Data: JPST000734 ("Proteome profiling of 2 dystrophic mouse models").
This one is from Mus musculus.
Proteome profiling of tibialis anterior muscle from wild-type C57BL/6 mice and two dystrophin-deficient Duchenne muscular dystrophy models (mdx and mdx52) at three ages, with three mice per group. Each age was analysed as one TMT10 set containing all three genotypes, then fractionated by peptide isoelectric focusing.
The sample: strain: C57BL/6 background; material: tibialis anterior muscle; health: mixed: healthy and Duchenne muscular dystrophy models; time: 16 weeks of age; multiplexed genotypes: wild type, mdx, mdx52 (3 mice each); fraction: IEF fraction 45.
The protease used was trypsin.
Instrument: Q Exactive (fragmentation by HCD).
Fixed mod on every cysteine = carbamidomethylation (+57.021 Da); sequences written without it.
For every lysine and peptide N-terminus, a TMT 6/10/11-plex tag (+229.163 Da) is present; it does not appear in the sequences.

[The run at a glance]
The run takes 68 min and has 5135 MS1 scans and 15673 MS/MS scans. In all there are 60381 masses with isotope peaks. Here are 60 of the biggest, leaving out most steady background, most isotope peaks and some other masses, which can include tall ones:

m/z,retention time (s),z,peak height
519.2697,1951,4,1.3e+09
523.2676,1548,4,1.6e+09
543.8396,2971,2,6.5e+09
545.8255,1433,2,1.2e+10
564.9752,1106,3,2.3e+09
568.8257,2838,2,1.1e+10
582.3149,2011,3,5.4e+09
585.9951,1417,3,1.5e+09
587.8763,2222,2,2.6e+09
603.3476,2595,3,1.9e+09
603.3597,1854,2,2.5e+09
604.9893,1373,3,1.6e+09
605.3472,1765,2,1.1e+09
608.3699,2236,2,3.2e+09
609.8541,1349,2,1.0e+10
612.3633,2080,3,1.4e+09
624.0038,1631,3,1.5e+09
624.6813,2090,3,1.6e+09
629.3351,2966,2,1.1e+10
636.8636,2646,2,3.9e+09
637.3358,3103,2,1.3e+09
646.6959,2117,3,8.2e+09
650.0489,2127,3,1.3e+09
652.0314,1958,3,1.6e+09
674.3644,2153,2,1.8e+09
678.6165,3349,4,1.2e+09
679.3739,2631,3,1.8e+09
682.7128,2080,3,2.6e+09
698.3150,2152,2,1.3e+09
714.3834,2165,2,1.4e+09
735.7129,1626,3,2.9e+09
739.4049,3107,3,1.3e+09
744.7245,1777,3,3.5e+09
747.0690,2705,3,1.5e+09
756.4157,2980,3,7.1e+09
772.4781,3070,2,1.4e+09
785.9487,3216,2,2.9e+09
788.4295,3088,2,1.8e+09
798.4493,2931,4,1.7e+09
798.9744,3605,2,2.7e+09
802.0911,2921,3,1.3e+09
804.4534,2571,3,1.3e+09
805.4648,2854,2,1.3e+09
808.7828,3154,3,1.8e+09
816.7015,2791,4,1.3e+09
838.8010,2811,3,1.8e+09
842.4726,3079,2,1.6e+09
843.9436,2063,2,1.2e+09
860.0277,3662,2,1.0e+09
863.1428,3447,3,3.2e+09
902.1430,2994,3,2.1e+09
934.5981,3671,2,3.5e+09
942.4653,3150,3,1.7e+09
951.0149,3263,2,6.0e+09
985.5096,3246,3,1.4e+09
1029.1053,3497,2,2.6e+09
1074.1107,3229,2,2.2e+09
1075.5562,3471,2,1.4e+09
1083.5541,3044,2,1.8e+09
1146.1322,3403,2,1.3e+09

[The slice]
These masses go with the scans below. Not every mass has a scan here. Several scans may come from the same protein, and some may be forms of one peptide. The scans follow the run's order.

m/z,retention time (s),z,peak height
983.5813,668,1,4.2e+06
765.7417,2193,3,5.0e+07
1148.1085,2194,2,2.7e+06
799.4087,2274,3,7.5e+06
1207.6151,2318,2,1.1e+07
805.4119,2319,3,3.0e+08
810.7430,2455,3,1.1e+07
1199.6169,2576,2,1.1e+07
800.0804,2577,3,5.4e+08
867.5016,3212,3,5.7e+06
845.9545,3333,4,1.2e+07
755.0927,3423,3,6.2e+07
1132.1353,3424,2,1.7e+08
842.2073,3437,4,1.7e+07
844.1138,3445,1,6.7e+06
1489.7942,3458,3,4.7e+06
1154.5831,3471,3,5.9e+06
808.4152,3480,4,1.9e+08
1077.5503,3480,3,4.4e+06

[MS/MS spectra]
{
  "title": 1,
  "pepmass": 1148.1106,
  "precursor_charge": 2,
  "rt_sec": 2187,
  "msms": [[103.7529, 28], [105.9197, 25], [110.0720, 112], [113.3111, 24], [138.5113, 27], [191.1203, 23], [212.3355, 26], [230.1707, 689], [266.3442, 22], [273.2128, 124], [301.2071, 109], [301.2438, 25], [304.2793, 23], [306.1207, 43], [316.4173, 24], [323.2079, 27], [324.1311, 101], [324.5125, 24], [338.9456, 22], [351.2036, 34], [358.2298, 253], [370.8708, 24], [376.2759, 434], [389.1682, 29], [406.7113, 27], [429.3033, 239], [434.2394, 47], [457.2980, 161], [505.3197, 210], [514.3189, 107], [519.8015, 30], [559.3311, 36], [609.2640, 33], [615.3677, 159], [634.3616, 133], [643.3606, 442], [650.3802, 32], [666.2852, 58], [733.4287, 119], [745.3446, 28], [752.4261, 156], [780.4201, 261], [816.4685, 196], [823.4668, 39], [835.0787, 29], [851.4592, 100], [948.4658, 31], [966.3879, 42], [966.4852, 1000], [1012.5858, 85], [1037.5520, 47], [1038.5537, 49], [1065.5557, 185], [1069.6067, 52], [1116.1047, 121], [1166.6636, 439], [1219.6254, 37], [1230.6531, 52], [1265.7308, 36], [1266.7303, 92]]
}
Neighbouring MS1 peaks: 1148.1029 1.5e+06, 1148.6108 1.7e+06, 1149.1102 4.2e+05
Possible sequences:
  AGVGEHADVPGPVM(ox)VEEK | 0.99
Annotation:
110.0720	immonium H
230.1707	whole tag
273.2128	a1
301.2071	b1
306.1207	internal GEH-H2O
324.1311	internal GEH
351.2036	internal VPGP
358.2298	b2
376.2759	y1
429.3033	a3
457.2980	b3
505.3197	y2
514.3189	b4
615.3677	a5
634.3616	y3
643.3606	b5
733.4287	y4
752.4261	a6
780.4201	b6
816.4685	y5-CH4SO
823.4668	a7
851.4592	b7
948.4658	b8-H2O
966.4852	b8
1012.5858	y7-CH4SO
1037.5520	a9
1038.5537	a9+i
1065.5557	b9
1069.6067	y8-CH4SO
1116.1047	precursor-CH4SO^2
1166.6636	y9-CH4SO
1219.6254	b11
1230.6531	y9
1265.7308	y10-CH4SO

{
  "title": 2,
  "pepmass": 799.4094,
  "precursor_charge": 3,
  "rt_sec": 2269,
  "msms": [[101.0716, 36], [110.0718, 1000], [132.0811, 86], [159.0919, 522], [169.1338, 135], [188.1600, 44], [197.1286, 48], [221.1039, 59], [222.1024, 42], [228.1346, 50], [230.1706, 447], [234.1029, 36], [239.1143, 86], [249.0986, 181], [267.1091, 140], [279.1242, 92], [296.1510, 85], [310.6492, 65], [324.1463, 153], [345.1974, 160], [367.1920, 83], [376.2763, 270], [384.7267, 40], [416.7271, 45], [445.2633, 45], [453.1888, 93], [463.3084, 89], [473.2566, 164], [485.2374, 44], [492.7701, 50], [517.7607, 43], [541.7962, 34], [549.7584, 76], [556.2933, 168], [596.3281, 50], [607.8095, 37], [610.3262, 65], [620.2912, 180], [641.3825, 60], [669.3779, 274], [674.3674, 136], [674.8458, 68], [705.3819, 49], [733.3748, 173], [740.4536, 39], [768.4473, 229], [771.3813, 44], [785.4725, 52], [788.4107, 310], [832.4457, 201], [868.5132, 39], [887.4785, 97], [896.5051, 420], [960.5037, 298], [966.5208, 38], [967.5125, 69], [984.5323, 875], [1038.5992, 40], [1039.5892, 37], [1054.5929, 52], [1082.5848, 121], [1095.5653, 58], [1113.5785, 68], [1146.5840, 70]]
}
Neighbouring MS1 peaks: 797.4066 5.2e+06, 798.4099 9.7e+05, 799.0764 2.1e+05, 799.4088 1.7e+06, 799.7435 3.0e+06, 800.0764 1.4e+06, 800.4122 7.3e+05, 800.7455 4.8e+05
Possible sequences:
  DQM(ox)LVQWHEPVND(-h2o)GGSK | 0.85
  something unlisted | 0.15
Annotation:
101.0716	immonium Q
110.0718	immonium H
159.0919	immonium W
169.1338	internal PV-CO
197.1286	internal PV
228.1346	internal VQ
230.1706	whole tag
239.1143	internal HE-CO
249.0986	internal HE-H2O
267.1091	internal HE
296.1510	internal WH-CO
324.1463	internal WH
345.1974	b1
376.2763	y1
445.2633	a2
453.1888	internal WHE
463.3084	y2
473.2566	b2
492.7701	y8^2
556.2933	b3-CH4SO
620.2912	b3
669.3779	b4-CH4SO
674.3674	y5
705.3819	a4
733.3748	b4
768.4473	b5-CH4SO
771.3813	y6-NH3
788.4107	y6
832.4457	b5
887.4785	y7
896.5051	b6-CH4SO
960.5037	b6
966.5208	y8-H2O
967.5125	y8-NH3
984.5323	y8
1082.5848	b7-CH4SO
1095.5653	y9-H2O
1113.5785	y9
1146.5840	b7

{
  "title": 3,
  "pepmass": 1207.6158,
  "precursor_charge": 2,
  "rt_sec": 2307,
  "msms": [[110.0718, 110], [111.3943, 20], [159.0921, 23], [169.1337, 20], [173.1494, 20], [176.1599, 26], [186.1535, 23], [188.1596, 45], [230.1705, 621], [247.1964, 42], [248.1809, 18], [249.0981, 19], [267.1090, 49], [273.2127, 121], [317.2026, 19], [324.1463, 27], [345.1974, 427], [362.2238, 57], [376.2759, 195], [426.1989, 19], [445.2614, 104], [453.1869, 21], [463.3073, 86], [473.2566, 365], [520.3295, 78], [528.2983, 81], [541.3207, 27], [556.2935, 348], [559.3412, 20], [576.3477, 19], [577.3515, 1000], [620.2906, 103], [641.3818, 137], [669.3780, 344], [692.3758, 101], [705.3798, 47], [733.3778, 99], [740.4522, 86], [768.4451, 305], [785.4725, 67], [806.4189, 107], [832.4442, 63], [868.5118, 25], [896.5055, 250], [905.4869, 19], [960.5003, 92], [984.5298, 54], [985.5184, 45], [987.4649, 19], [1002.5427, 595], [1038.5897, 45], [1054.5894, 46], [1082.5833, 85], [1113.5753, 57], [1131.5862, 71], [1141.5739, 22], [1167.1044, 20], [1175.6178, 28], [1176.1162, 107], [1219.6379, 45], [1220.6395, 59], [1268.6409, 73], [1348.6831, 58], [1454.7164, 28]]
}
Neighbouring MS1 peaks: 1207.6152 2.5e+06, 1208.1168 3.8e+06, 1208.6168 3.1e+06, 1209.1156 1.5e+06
Relative to scan 2, this peptide measures about 18.01 Da heavier. Shared peaks include that scan's b1, b2, b3, b4, b5, b6, y1 and y2. Shifted by that mass: scan 2's y5 to 692.3758, y6 to 806.4189, y7 to 905.4869, y8 to 1002.5427, y9 to 1131.5862.
Possible sequences:
  DQM(ox)LVQWHEPVNDGGSK | 0.99
Annotation:
110.0718	immonium H
159.0921	immonium W
230.1705	whole tag
249.0981	internal HE-H2O
267.1090	internal HE
317.2026	a1
324.1463	internal WH
345.1974	b1
376.2759	y1
426.1989	internal PVND
445.2614	a2
453.1869	internal WHE
463.3073	y2
473.2566	b2
520.3295	y3
556.2935	b3-CH4SO
559.3412	y4-H2O
577.3515	y4
620.2906	b3
669.3780	b4-CH4SO
692.3758	y5
705.3798	a4
733.3778	b4
768.4451	b5-CH4SO
806.4189	y6
832.4442	b5
896.5055	b6-CH4SO
905.4869	y7
960.5003	b6
984.5298	y8-H2O
985.5184	y8-NH3
1002.5427	y8
1082.5833	b7-CH4SO
1113.5753	y9-H2O
1131.5862	y9
1175.6178	precursor-CH4SO^2
1219.6379	b8-CH4SO
1220.6395	b8-CH4SO+i
1268.6409	y10
1348.6831	b9-CH4SO
1454.7164	y11

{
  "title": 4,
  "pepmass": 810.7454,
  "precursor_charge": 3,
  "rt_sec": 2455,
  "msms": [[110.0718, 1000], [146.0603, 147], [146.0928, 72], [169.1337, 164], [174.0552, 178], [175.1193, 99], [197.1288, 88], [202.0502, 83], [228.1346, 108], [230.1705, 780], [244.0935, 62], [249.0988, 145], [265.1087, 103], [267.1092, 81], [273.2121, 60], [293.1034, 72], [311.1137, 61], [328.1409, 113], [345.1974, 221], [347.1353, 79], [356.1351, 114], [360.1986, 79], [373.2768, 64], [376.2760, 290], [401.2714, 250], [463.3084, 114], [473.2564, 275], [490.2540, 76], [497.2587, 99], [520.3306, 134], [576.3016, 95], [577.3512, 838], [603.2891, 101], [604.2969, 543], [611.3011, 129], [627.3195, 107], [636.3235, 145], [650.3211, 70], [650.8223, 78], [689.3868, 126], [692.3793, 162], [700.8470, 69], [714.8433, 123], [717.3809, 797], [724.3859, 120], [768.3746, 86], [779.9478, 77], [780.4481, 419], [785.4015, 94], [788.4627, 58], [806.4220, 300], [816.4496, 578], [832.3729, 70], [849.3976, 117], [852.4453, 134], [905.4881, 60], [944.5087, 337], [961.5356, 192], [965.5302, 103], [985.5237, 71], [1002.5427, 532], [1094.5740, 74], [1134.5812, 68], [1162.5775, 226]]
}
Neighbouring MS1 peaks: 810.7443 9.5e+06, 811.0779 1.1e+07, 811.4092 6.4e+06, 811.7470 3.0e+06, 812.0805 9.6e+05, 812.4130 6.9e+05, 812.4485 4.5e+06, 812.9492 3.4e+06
Relative to scan 3, this peptide measures about 16.00 Da heavier. Shared peaks include that scan's y1, y2, y3, y4, y5, y6, y7 and y8.
Possible sequences:
  DQMLVQW(diox)HEPVNDGGSK | 0.90
Annotation:
110.0718	immonium H
169.1337	internal PV-CO
197.1288	internal PV
228.1346	internal VQ
230.1705	whole tag
249.0988	internal HE-H2O
267.1092	internal HE
328.1409	internal W(diox)H-CO
345.1974	b1
347.1353	internal QW(diox)
356.1351	internal W(diox)H
376.2760	y1
463.3084	y2
473.2564	b2
520.3306	y3
576.3016	a3
577.3512	y4
604.2969	b3
650.3211	b8^2
650.8223	b8^2+i
689.3868	a4
692.3793	y5
714.8433	b9^2
717.3809	b4
806.4220	y6
816.4496	b5
905.4881	y7
944.5087	b6
985.5237	y8-NH3
1002.5427	y8
1134.5812	a7
1162.5775	b7

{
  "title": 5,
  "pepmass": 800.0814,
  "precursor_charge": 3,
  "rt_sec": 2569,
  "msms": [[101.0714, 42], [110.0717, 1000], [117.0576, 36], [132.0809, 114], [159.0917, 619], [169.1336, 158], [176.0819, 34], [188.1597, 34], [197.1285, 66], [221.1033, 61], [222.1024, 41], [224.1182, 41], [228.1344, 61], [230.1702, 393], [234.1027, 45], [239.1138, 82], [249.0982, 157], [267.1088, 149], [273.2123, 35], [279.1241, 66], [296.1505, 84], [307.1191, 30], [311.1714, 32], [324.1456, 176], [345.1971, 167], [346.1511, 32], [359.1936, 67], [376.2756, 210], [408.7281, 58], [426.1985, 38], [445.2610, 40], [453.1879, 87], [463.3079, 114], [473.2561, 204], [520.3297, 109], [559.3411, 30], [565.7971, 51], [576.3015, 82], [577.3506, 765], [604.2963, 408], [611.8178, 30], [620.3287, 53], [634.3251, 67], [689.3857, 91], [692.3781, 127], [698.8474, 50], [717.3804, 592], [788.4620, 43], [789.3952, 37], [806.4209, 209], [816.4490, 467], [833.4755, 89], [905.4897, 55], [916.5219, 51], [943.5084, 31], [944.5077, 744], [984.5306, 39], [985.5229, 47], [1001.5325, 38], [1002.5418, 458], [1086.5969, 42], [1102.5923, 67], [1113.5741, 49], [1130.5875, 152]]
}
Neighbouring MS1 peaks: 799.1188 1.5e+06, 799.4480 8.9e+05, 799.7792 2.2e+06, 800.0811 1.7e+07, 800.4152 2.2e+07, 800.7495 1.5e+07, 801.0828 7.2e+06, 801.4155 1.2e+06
Compared with scan 3, the neutral mass is about 15.99 Da lighter. Shared peaks include scan 3's y1, y2, y3, y4, y5, y6, y7 and y8. Shifted by that mass: scan 3's b3 to 604.2963, b4 to 717.3804, b5 to 816.4490, b6 to 944.5077.
Possible sequences:
  DQMLVQWHEPVNDGGSK | 0.99
Annotation:
101.0714	immonium Q
110.0717	immonium H
159.0917	immonium W
169.1336	internal PV-CO
197.1285	internal PV
228.1344	internal VQ
230.1702	whole tag
239.1138	internal HE-CO
249.0982	internal HE-H2O
267.1088	internal HE
296.1505	internal WH-CO
311.1714	internal PVN
324.1456	internal WH
345.1971	b1
376.2756	y1
426.1985	internal PVND
445.2610	a2
453.1879	internal WHE
463.3079	y2
473.2561	b2
520.3297	y3
559.3411	y4-H2O
576.3015	a3
577.3506	y4
604.2963	b3
634.3251	b8^2
689.3857	a4
692.3781	y5
698.8474	b9^2
717.3804	b4
789.3952	y6-NH3
806.4209	y6
816.4490	b5
905.4897	y7
944.5077	b6
984.5306	y8-H2O
985.5229	y8-NH3
1002.5418	y8
1102.5923	a7
1130.5875	b7

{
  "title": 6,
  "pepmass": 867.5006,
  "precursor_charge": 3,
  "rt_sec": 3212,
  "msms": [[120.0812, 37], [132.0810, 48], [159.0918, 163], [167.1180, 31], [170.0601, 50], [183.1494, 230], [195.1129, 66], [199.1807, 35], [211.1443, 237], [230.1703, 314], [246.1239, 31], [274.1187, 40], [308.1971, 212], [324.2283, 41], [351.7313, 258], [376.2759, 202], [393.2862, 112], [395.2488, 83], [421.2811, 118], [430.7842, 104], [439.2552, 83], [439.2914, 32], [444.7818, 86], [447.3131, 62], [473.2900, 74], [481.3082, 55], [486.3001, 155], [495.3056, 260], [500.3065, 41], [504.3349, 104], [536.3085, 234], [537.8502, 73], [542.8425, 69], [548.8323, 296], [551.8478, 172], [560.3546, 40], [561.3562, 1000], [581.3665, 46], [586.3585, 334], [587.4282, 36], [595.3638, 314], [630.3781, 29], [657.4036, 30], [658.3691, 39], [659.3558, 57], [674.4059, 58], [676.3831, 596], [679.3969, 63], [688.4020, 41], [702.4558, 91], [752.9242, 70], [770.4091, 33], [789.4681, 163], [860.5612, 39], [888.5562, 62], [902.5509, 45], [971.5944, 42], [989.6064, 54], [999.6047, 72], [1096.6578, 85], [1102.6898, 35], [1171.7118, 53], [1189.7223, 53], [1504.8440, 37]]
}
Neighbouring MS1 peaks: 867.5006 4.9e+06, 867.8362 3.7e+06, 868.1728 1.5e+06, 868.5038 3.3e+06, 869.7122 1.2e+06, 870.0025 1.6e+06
Possible sequences:
  KDSVTLSWEPPLIDGGAK | 0.99
Annotation:
159.0918	immonium W
167.1180	internal PP-CO
183.1494	internal PL-CO
195.1129	internal PP
211.1443	internal PL
230.1703	whole tag
246.1239	internal SW-CO
274.1187	internal SW
308.1971	internal PPL
324.2283	internal PLI
351.7313	b2^2
376.2759	y1
395.2488	b3^2
421.2811	internal PPLI
439.2552	internal PLID
444.7818	b4^2
447.3131	y2
486.3001	b5-H2O^2
495.3056	b5^2
500.3065	y8^2
504.3349	y3
536.3085	internal PPLID
542.8425	b6-H2O^2
548.8323	y9^2
551.8478	b6^2
561.3562	y4
586.3585	b7-H2O^2
587.4282	b1
595.3638	b7^2
658.3691	y5-H2O
659.3558	y5-NH3
676.3831	y5
679.3969	b8-H2O^2
688.4020	b8^2
702.4558	b2
752.9242	b9^2
789.4681	y6
860.5612	a4
888.5562	b4
902.5509	y7
971.5944	b5-H2O
989.6064	b5
999.6047	y8
1096.6578	y9
1102.6898	b6
1171.7118	b7-H2O
1189.7223	b7
1504.8440	b9

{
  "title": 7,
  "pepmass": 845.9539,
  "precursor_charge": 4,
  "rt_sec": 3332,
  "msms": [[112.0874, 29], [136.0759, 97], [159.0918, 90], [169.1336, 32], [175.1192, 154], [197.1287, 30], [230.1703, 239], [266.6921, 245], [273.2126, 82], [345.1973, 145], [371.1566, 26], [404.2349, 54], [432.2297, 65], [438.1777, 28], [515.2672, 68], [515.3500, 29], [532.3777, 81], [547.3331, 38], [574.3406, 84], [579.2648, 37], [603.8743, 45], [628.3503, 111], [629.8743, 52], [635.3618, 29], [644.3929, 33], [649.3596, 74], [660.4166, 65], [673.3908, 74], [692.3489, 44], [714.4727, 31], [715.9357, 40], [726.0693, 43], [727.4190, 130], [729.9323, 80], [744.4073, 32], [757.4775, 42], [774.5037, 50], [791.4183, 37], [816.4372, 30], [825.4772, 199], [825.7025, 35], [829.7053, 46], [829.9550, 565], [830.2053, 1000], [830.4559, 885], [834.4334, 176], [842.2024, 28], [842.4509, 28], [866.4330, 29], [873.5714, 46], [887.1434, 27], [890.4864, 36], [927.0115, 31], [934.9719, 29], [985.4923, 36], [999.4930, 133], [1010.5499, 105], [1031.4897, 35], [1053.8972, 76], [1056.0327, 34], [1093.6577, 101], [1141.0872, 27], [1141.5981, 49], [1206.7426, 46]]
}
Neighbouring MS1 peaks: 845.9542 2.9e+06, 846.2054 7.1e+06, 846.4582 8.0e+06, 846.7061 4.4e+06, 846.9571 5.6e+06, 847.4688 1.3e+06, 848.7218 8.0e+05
Possible sequences:
  DSM(ox)IVVWERPASDGGSEILGYVLEKR | 0.99
Annotation:
112.0874	immonium R-NH3
136.0759	immonium Y
159.0918	immonium W
175.1192	y1
230.1703	whole tag
266.6921	y2^2
345.1973	b1
371.1566	internal PASD
404.2349	a2
432.2297	b2
515.2672	b3-CH4SO
515.3500	y2-NH3
532.3777	y2
547.3331	y7^2
579.2648	b3
603.8743	y8^2
628.3503	b4-CH4SO
644.3929	y3-NH3
660.4166	y9^2
692.3489	b4
715.9357	y10-H2O^2
726.0693	y18^3
727.4190	b5-CH4SO
757.4775	y4-NH3
774.5037	y4
791.4183	b5
825.4772	y13^2
829.9550	precursor-CH4SO^4
830.2053	precursor-CH4SO^4+i
830.4559	precursor-CH4SO^4+2i
866.4330	b13^2
873.5714	y5
890.4864	b6
1010.5499	y17^2
1031.4897	b17^2
1093.6577	y7
1206.7426	y8

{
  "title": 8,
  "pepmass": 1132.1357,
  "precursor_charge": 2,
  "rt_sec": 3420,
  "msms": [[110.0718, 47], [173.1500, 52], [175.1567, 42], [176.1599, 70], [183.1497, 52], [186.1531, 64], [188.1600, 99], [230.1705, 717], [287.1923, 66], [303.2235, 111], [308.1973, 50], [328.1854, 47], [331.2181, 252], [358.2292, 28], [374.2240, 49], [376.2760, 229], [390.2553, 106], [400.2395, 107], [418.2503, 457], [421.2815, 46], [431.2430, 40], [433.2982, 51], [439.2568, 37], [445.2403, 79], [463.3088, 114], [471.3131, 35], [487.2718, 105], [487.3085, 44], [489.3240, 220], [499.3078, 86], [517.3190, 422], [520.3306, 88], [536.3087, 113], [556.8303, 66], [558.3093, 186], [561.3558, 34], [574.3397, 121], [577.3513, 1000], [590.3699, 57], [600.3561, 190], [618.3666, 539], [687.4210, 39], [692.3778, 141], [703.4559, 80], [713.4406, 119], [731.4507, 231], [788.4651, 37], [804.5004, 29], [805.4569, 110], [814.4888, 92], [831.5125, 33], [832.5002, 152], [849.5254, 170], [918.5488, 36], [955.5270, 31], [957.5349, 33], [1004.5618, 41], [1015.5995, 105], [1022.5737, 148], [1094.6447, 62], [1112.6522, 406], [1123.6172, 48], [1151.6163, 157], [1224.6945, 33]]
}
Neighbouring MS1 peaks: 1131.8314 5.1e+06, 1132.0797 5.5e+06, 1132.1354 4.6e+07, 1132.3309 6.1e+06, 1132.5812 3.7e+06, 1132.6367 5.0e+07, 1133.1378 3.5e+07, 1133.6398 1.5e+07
Possible sequences:
  TSVTLTW(kyn)EPPLLDGGSK | 0.90
Annotation:
230.1705	whole tag
303.2235	a1
308.1973	internal PPL
331.2181	b1
376.2760	y1
390.2553	a2
400.2395	b2-H2O
418.2503	b2
421.2815	internal PPLL
439.2568	internal PLLD
463.3088	y2
489.3240	a3
499.3078	b3-H2O
517.3190	b3
520.3306	y3
536.3087	internal PPLLD
556.8303	y9^2
577.3513	y4
590.3699	a4
600.3561	b4-H2O
618.3666	b4
692.3778	y5
703.4559	a5
713.4406	b5-H2O
731.4507	b5
804.5004	a6
805.4569	y6
814.4888	b6-H2O
832.5002	b6
918.5488	y7
1004.5618	b7-H2O
1015.5995	y8
1022.5737	b7
1094.6447	y9-H2O
1112.6522	y9
1123.6172	precursor-NH3^2
1151.6163	b8

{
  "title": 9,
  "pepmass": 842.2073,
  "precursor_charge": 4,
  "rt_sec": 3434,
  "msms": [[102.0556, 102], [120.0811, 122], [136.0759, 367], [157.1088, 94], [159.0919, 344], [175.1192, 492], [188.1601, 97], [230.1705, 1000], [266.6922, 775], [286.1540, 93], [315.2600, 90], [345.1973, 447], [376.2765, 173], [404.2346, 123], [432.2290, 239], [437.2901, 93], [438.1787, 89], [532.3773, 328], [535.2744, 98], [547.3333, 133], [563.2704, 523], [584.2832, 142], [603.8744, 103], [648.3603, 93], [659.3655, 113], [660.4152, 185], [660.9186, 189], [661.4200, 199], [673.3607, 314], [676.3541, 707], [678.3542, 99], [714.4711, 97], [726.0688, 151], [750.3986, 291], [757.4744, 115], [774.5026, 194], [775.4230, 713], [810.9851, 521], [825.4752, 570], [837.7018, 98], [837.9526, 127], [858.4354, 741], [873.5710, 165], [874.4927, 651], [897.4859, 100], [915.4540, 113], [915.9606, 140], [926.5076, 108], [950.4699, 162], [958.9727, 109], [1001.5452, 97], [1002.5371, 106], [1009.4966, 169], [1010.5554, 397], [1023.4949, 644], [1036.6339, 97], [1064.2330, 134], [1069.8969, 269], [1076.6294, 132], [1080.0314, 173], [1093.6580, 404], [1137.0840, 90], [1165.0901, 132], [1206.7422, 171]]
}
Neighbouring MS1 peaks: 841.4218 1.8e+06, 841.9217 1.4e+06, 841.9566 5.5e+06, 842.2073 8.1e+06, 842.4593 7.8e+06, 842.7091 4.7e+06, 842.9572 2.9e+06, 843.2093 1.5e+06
Possible sequences:
  DSMIVVWERPASDGGSEILGYVLEKR at M+1 | 0.99
Annotation:
102.0556	immonium E
136.0759	immonium Y
157.1088	y1-H2O
159.0919	immonium W
175.1192	y1
230.1705	whole tag
266.6922	y2^2
286.1540	internal VW
345.1973	b1
404.2346	a2
432.2290	b2
437.2901	y5^2
532.3773	y2
535.2744	a3
547.3333	y7^2
563.2704	b3
603.8744	y8^2
648.3603	a4
660.4152	y9^2
660.9186	y9^2+i
661.4200	y3
673.3607	b9^2
676.3541	b4
726.0688	y18^3
757.4744	y4-NH3
774.5026	y4
775.4230	b5
825.4752	y13^2
837.7018	precursor-NH3^4
837.9526	precursor-NH3^4+i
858.4354	b13^2
873.5710	y5
874.4927	b6
915.4540	b15^2
915.9606	b15^2+i
926.5076	y15^2
958.9727	b16^2
1001.5452	y17-H2O^2
1010.5554	y17^2
1023.4949	b17^2
1036.6339	y6
1064.2330	b25^3
1076.6294	y7-NH3
1080.0314	b18^2
1093.6580	y7
1165.0901	b20^2
1206.7422	y8

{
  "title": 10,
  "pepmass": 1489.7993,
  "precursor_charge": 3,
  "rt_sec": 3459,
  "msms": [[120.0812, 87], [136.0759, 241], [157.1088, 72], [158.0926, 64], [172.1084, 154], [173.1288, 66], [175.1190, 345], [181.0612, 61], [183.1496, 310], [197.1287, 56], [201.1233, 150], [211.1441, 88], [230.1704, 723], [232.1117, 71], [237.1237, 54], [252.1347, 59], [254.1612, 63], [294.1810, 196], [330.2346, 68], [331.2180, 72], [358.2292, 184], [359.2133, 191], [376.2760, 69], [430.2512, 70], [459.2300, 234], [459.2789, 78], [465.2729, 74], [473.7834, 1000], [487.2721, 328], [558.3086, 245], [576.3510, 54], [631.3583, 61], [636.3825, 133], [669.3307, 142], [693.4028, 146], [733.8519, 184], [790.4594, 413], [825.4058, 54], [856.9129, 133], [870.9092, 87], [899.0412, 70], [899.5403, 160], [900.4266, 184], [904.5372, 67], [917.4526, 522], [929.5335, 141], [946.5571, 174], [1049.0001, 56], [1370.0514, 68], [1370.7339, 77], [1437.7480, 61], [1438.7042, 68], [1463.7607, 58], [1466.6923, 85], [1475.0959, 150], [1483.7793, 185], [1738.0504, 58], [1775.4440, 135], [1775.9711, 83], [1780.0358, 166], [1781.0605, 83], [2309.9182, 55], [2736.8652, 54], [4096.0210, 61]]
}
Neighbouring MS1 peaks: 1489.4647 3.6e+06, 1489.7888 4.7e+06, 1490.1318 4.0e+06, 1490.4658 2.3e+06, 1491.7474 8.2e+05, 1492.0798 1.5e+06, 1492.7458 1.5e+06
Possible sequences:
  EASREDVGTYELCVSNTAGSITVPITVIVLDRPGPPGPIR at M+2 | 0.85
  something unlisted | 0.15
Annotation:
136.0759	immonium Y
157.1088	y1-H2O
158.0926	y1-NH3
173.1288	internal SI-CO
175.1190	y1
183.1496	internal PI-CO
197.1287	internal VP
201.1233	internal SI
211.1441	internal PI
230.1704	whole tag
252.1347	internal PGP
254.1612	internal RP
331.2180	a1
359.2133	b1
430.2512	b2
459.2300	b6^2
465.2729	y9-NH3^2
473.7834	y9^2
636.3825	y6
669.3307	b10^2
693.4028	y7
733.8519	b11^2
790.4594	y8
899.0412	y17^2
899.5403	y17^2+i
900.4266	b6-NH3
917.4526	b6
929.5335	y9-NH3
946.5571	y9
1438.7042	a11
1466.6923	b11
1780.0358	y17-NH3

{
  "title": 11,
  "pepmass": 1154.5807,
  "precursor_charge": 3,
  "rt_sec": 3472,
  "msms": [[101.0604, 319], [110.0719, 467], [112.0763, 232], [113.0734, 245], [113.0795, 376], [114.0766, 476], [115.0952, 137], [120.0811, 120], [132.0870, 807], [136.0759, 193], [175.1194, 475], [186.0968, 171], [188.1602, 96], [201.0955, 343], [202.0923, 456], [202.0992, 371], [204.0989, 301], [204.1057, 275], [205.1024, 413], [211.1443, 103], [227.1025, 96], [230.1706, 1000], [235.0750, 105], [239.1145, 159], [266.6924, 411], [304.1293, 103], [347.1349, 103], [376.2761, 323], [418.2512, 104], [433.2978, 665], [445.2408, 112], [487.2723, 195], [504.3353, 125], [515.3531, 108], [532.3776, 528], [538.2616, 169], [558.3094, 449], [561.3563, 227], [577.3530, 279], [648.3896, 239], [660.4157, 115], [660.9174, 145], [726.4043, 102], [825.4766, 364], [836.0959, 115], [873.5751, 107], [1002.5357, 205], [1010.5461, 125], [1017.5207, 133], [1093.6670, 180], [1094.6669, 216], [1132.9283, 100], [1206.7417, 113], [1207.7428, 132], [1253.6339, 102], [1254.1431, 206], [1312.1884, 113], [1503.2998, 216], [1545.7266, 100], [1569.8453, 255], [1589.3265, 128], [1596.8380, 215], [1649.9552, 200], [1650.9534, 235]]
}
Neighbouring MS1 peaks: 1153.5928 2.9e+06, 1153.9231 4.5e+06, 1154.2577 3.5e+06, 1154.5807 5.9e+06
Possible sequences:
  DSM(ox)TVCWNRPDSDGGSEIIGYIVEKR at M+3 | 0.75
  DSMTVCW(ox)NRPDSDGGSEIIGYIVEKR at M+3 | 0.10
  something unlisted | 0.15
Annotation under the best match:
136.0759	immonium Y
175.1194	y1
230.1706	whole tag
266.6924	y2^2
515.3531	y2-NH3
532.3776	y2
660.4157	y9^2
660.9174	y9^2+i
825.4766	y13^2
873.5751	y5
1093.6670	y7
1094.6669	y7+i
1206.7417	y8
1207.7428	y8+i
1649.9552	y13
1650.9534	y13+i

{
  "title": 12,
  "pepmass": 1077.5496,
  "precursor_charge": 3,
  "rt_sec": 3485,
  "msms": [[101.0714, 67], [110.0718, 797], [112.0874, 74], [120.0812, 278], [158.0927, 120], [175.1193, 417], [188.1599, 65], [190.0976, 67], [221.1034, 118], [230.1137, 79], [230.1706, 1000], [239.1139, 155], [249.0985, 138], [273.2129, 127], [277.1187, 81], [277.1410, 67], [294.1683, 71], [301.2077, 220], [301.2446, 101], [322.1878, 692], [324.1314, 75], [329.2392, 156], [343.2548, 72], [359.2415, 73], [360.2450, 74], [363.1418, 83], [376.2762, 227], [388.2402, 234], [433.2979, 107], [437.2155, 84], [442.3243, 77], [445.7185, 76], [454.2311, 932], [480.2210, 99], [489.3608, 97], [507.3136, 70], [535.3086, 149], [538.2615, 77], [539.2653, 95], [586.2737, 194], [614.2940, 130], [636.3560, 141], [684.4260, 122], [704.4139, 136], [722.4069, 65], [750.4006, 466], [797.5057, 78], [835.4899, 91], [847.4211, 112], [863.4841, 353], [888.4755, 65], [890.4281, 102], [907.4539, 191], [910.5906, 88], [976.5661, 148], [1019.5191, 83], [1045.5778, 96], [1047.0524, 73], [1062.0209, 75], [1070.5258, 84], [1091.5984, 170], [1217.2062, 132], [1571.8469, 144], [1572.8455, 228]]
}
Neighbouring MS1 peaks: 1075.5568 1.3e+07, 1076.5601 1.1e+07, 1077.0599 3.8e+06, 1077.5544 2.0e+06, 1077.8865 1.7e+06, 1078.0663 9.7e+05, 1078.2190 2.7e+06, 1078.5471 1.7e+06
Possible sequences:
  ASFTNIIDTQFEVTGLLEDHRYEFR | 0.99
Annotation:
101.0714	immonium Q
110.0718	immonium H
112.0874	immonium R-NH3
120.0812	immonium F
158.0927	y1-NH3
175.1193	y1
230.1137	internal TQ
230.1706	whole tag
273.2129	a1
277.1187	internal FE
294.1683	internal HR
301.2077	b1
322.1878	y2
360.2450	a2
388.2402	b2
445.7185	y6-NH3^2
454.2311	y6^2
507.3136	a3
535.3086	b3
586.2737	internal HRYE
614.2940	y4
636.3560	b4
722.4069	a5
750.4006	b5
835.4899	a6
863.4841	b6
890.4281	y6-NH3
907.4539	y6
976.5661	b7
1062.0209	y17-NH3^2
1070.5258	y17^2
1091.5984	b8

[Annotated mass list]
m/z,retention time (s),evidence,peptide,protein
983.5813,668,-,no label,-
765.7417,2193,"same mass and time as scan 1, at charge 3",AGVGEHADVPGPVM(ox)VEEK,Ttn
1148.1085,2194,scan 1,AGVGEHADVPGPVM(ox)VEEK,Ttn
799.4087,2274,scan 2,DQM(ox)LVQWHEPVND(-h2o)GGSK,Ttn
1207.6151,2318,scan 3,DQM(ox)LVQWHEPVNDGGSK,Ttn
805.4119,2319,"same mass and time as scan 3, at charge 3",DQM(ox)LVQWHEPVNDGGSK,Ttn
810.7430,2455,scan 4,DQMLVQW(diox)HEPVNDGGSK,Ttn
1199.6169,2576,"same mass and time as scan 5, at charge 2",DQMLVQWHEPVNDGGSK,Ttn
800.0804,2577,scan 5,DQMLVQWHEPVNDGGSK,Ttn
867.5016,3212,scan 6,KDSVTLSWEPPLIDGGAK,Ttn
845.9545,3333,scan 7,DSM(ox)IVVWERPASDGGSEILGYVLEKR,Ttn
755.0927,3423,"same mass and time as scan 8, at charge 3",TSVTLTW(kyn)EPPLLDGGSK,Ttn
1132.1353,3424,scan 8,TSVTLTW(kyn)EPPLLDGGSK,Ttn
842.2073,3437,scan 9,DSMIVVWERPASDGGSEILGYVLEKR at M+1,Ttn
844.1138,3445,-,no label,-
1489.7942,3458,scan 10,EASREDVGTYELCVSNTAGSITVPITVIVLDRPGPPGPIR at M+2,Ttn
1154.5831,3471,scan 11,DSM(ox)TVCWNRPDSDGGSEIIGYIVEKR at M+3 (uncertain),"Ttn, if the peptide is right"
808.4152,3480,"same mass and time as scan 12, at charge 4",ASFTNIIDTQFEVTGLLEDHRYEFR,Ttn
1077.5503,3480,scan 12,ASFTNIIDTQFEVTGLLEDHRYEFR,Ttn

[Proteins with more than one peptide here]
- Scans 1, 2, 3, 4, 5, 6, 7, 8, 9, 10 and 12: 7 peptides of Titin (Ttn, A2ASS6). These scans cover residues 23755-23771, 24277-24301, 24540-24565, 24708-24725, 26308-26324, 27001-27018 and 27245-27284 of its 35213 residues. Scan 11 may belong here too.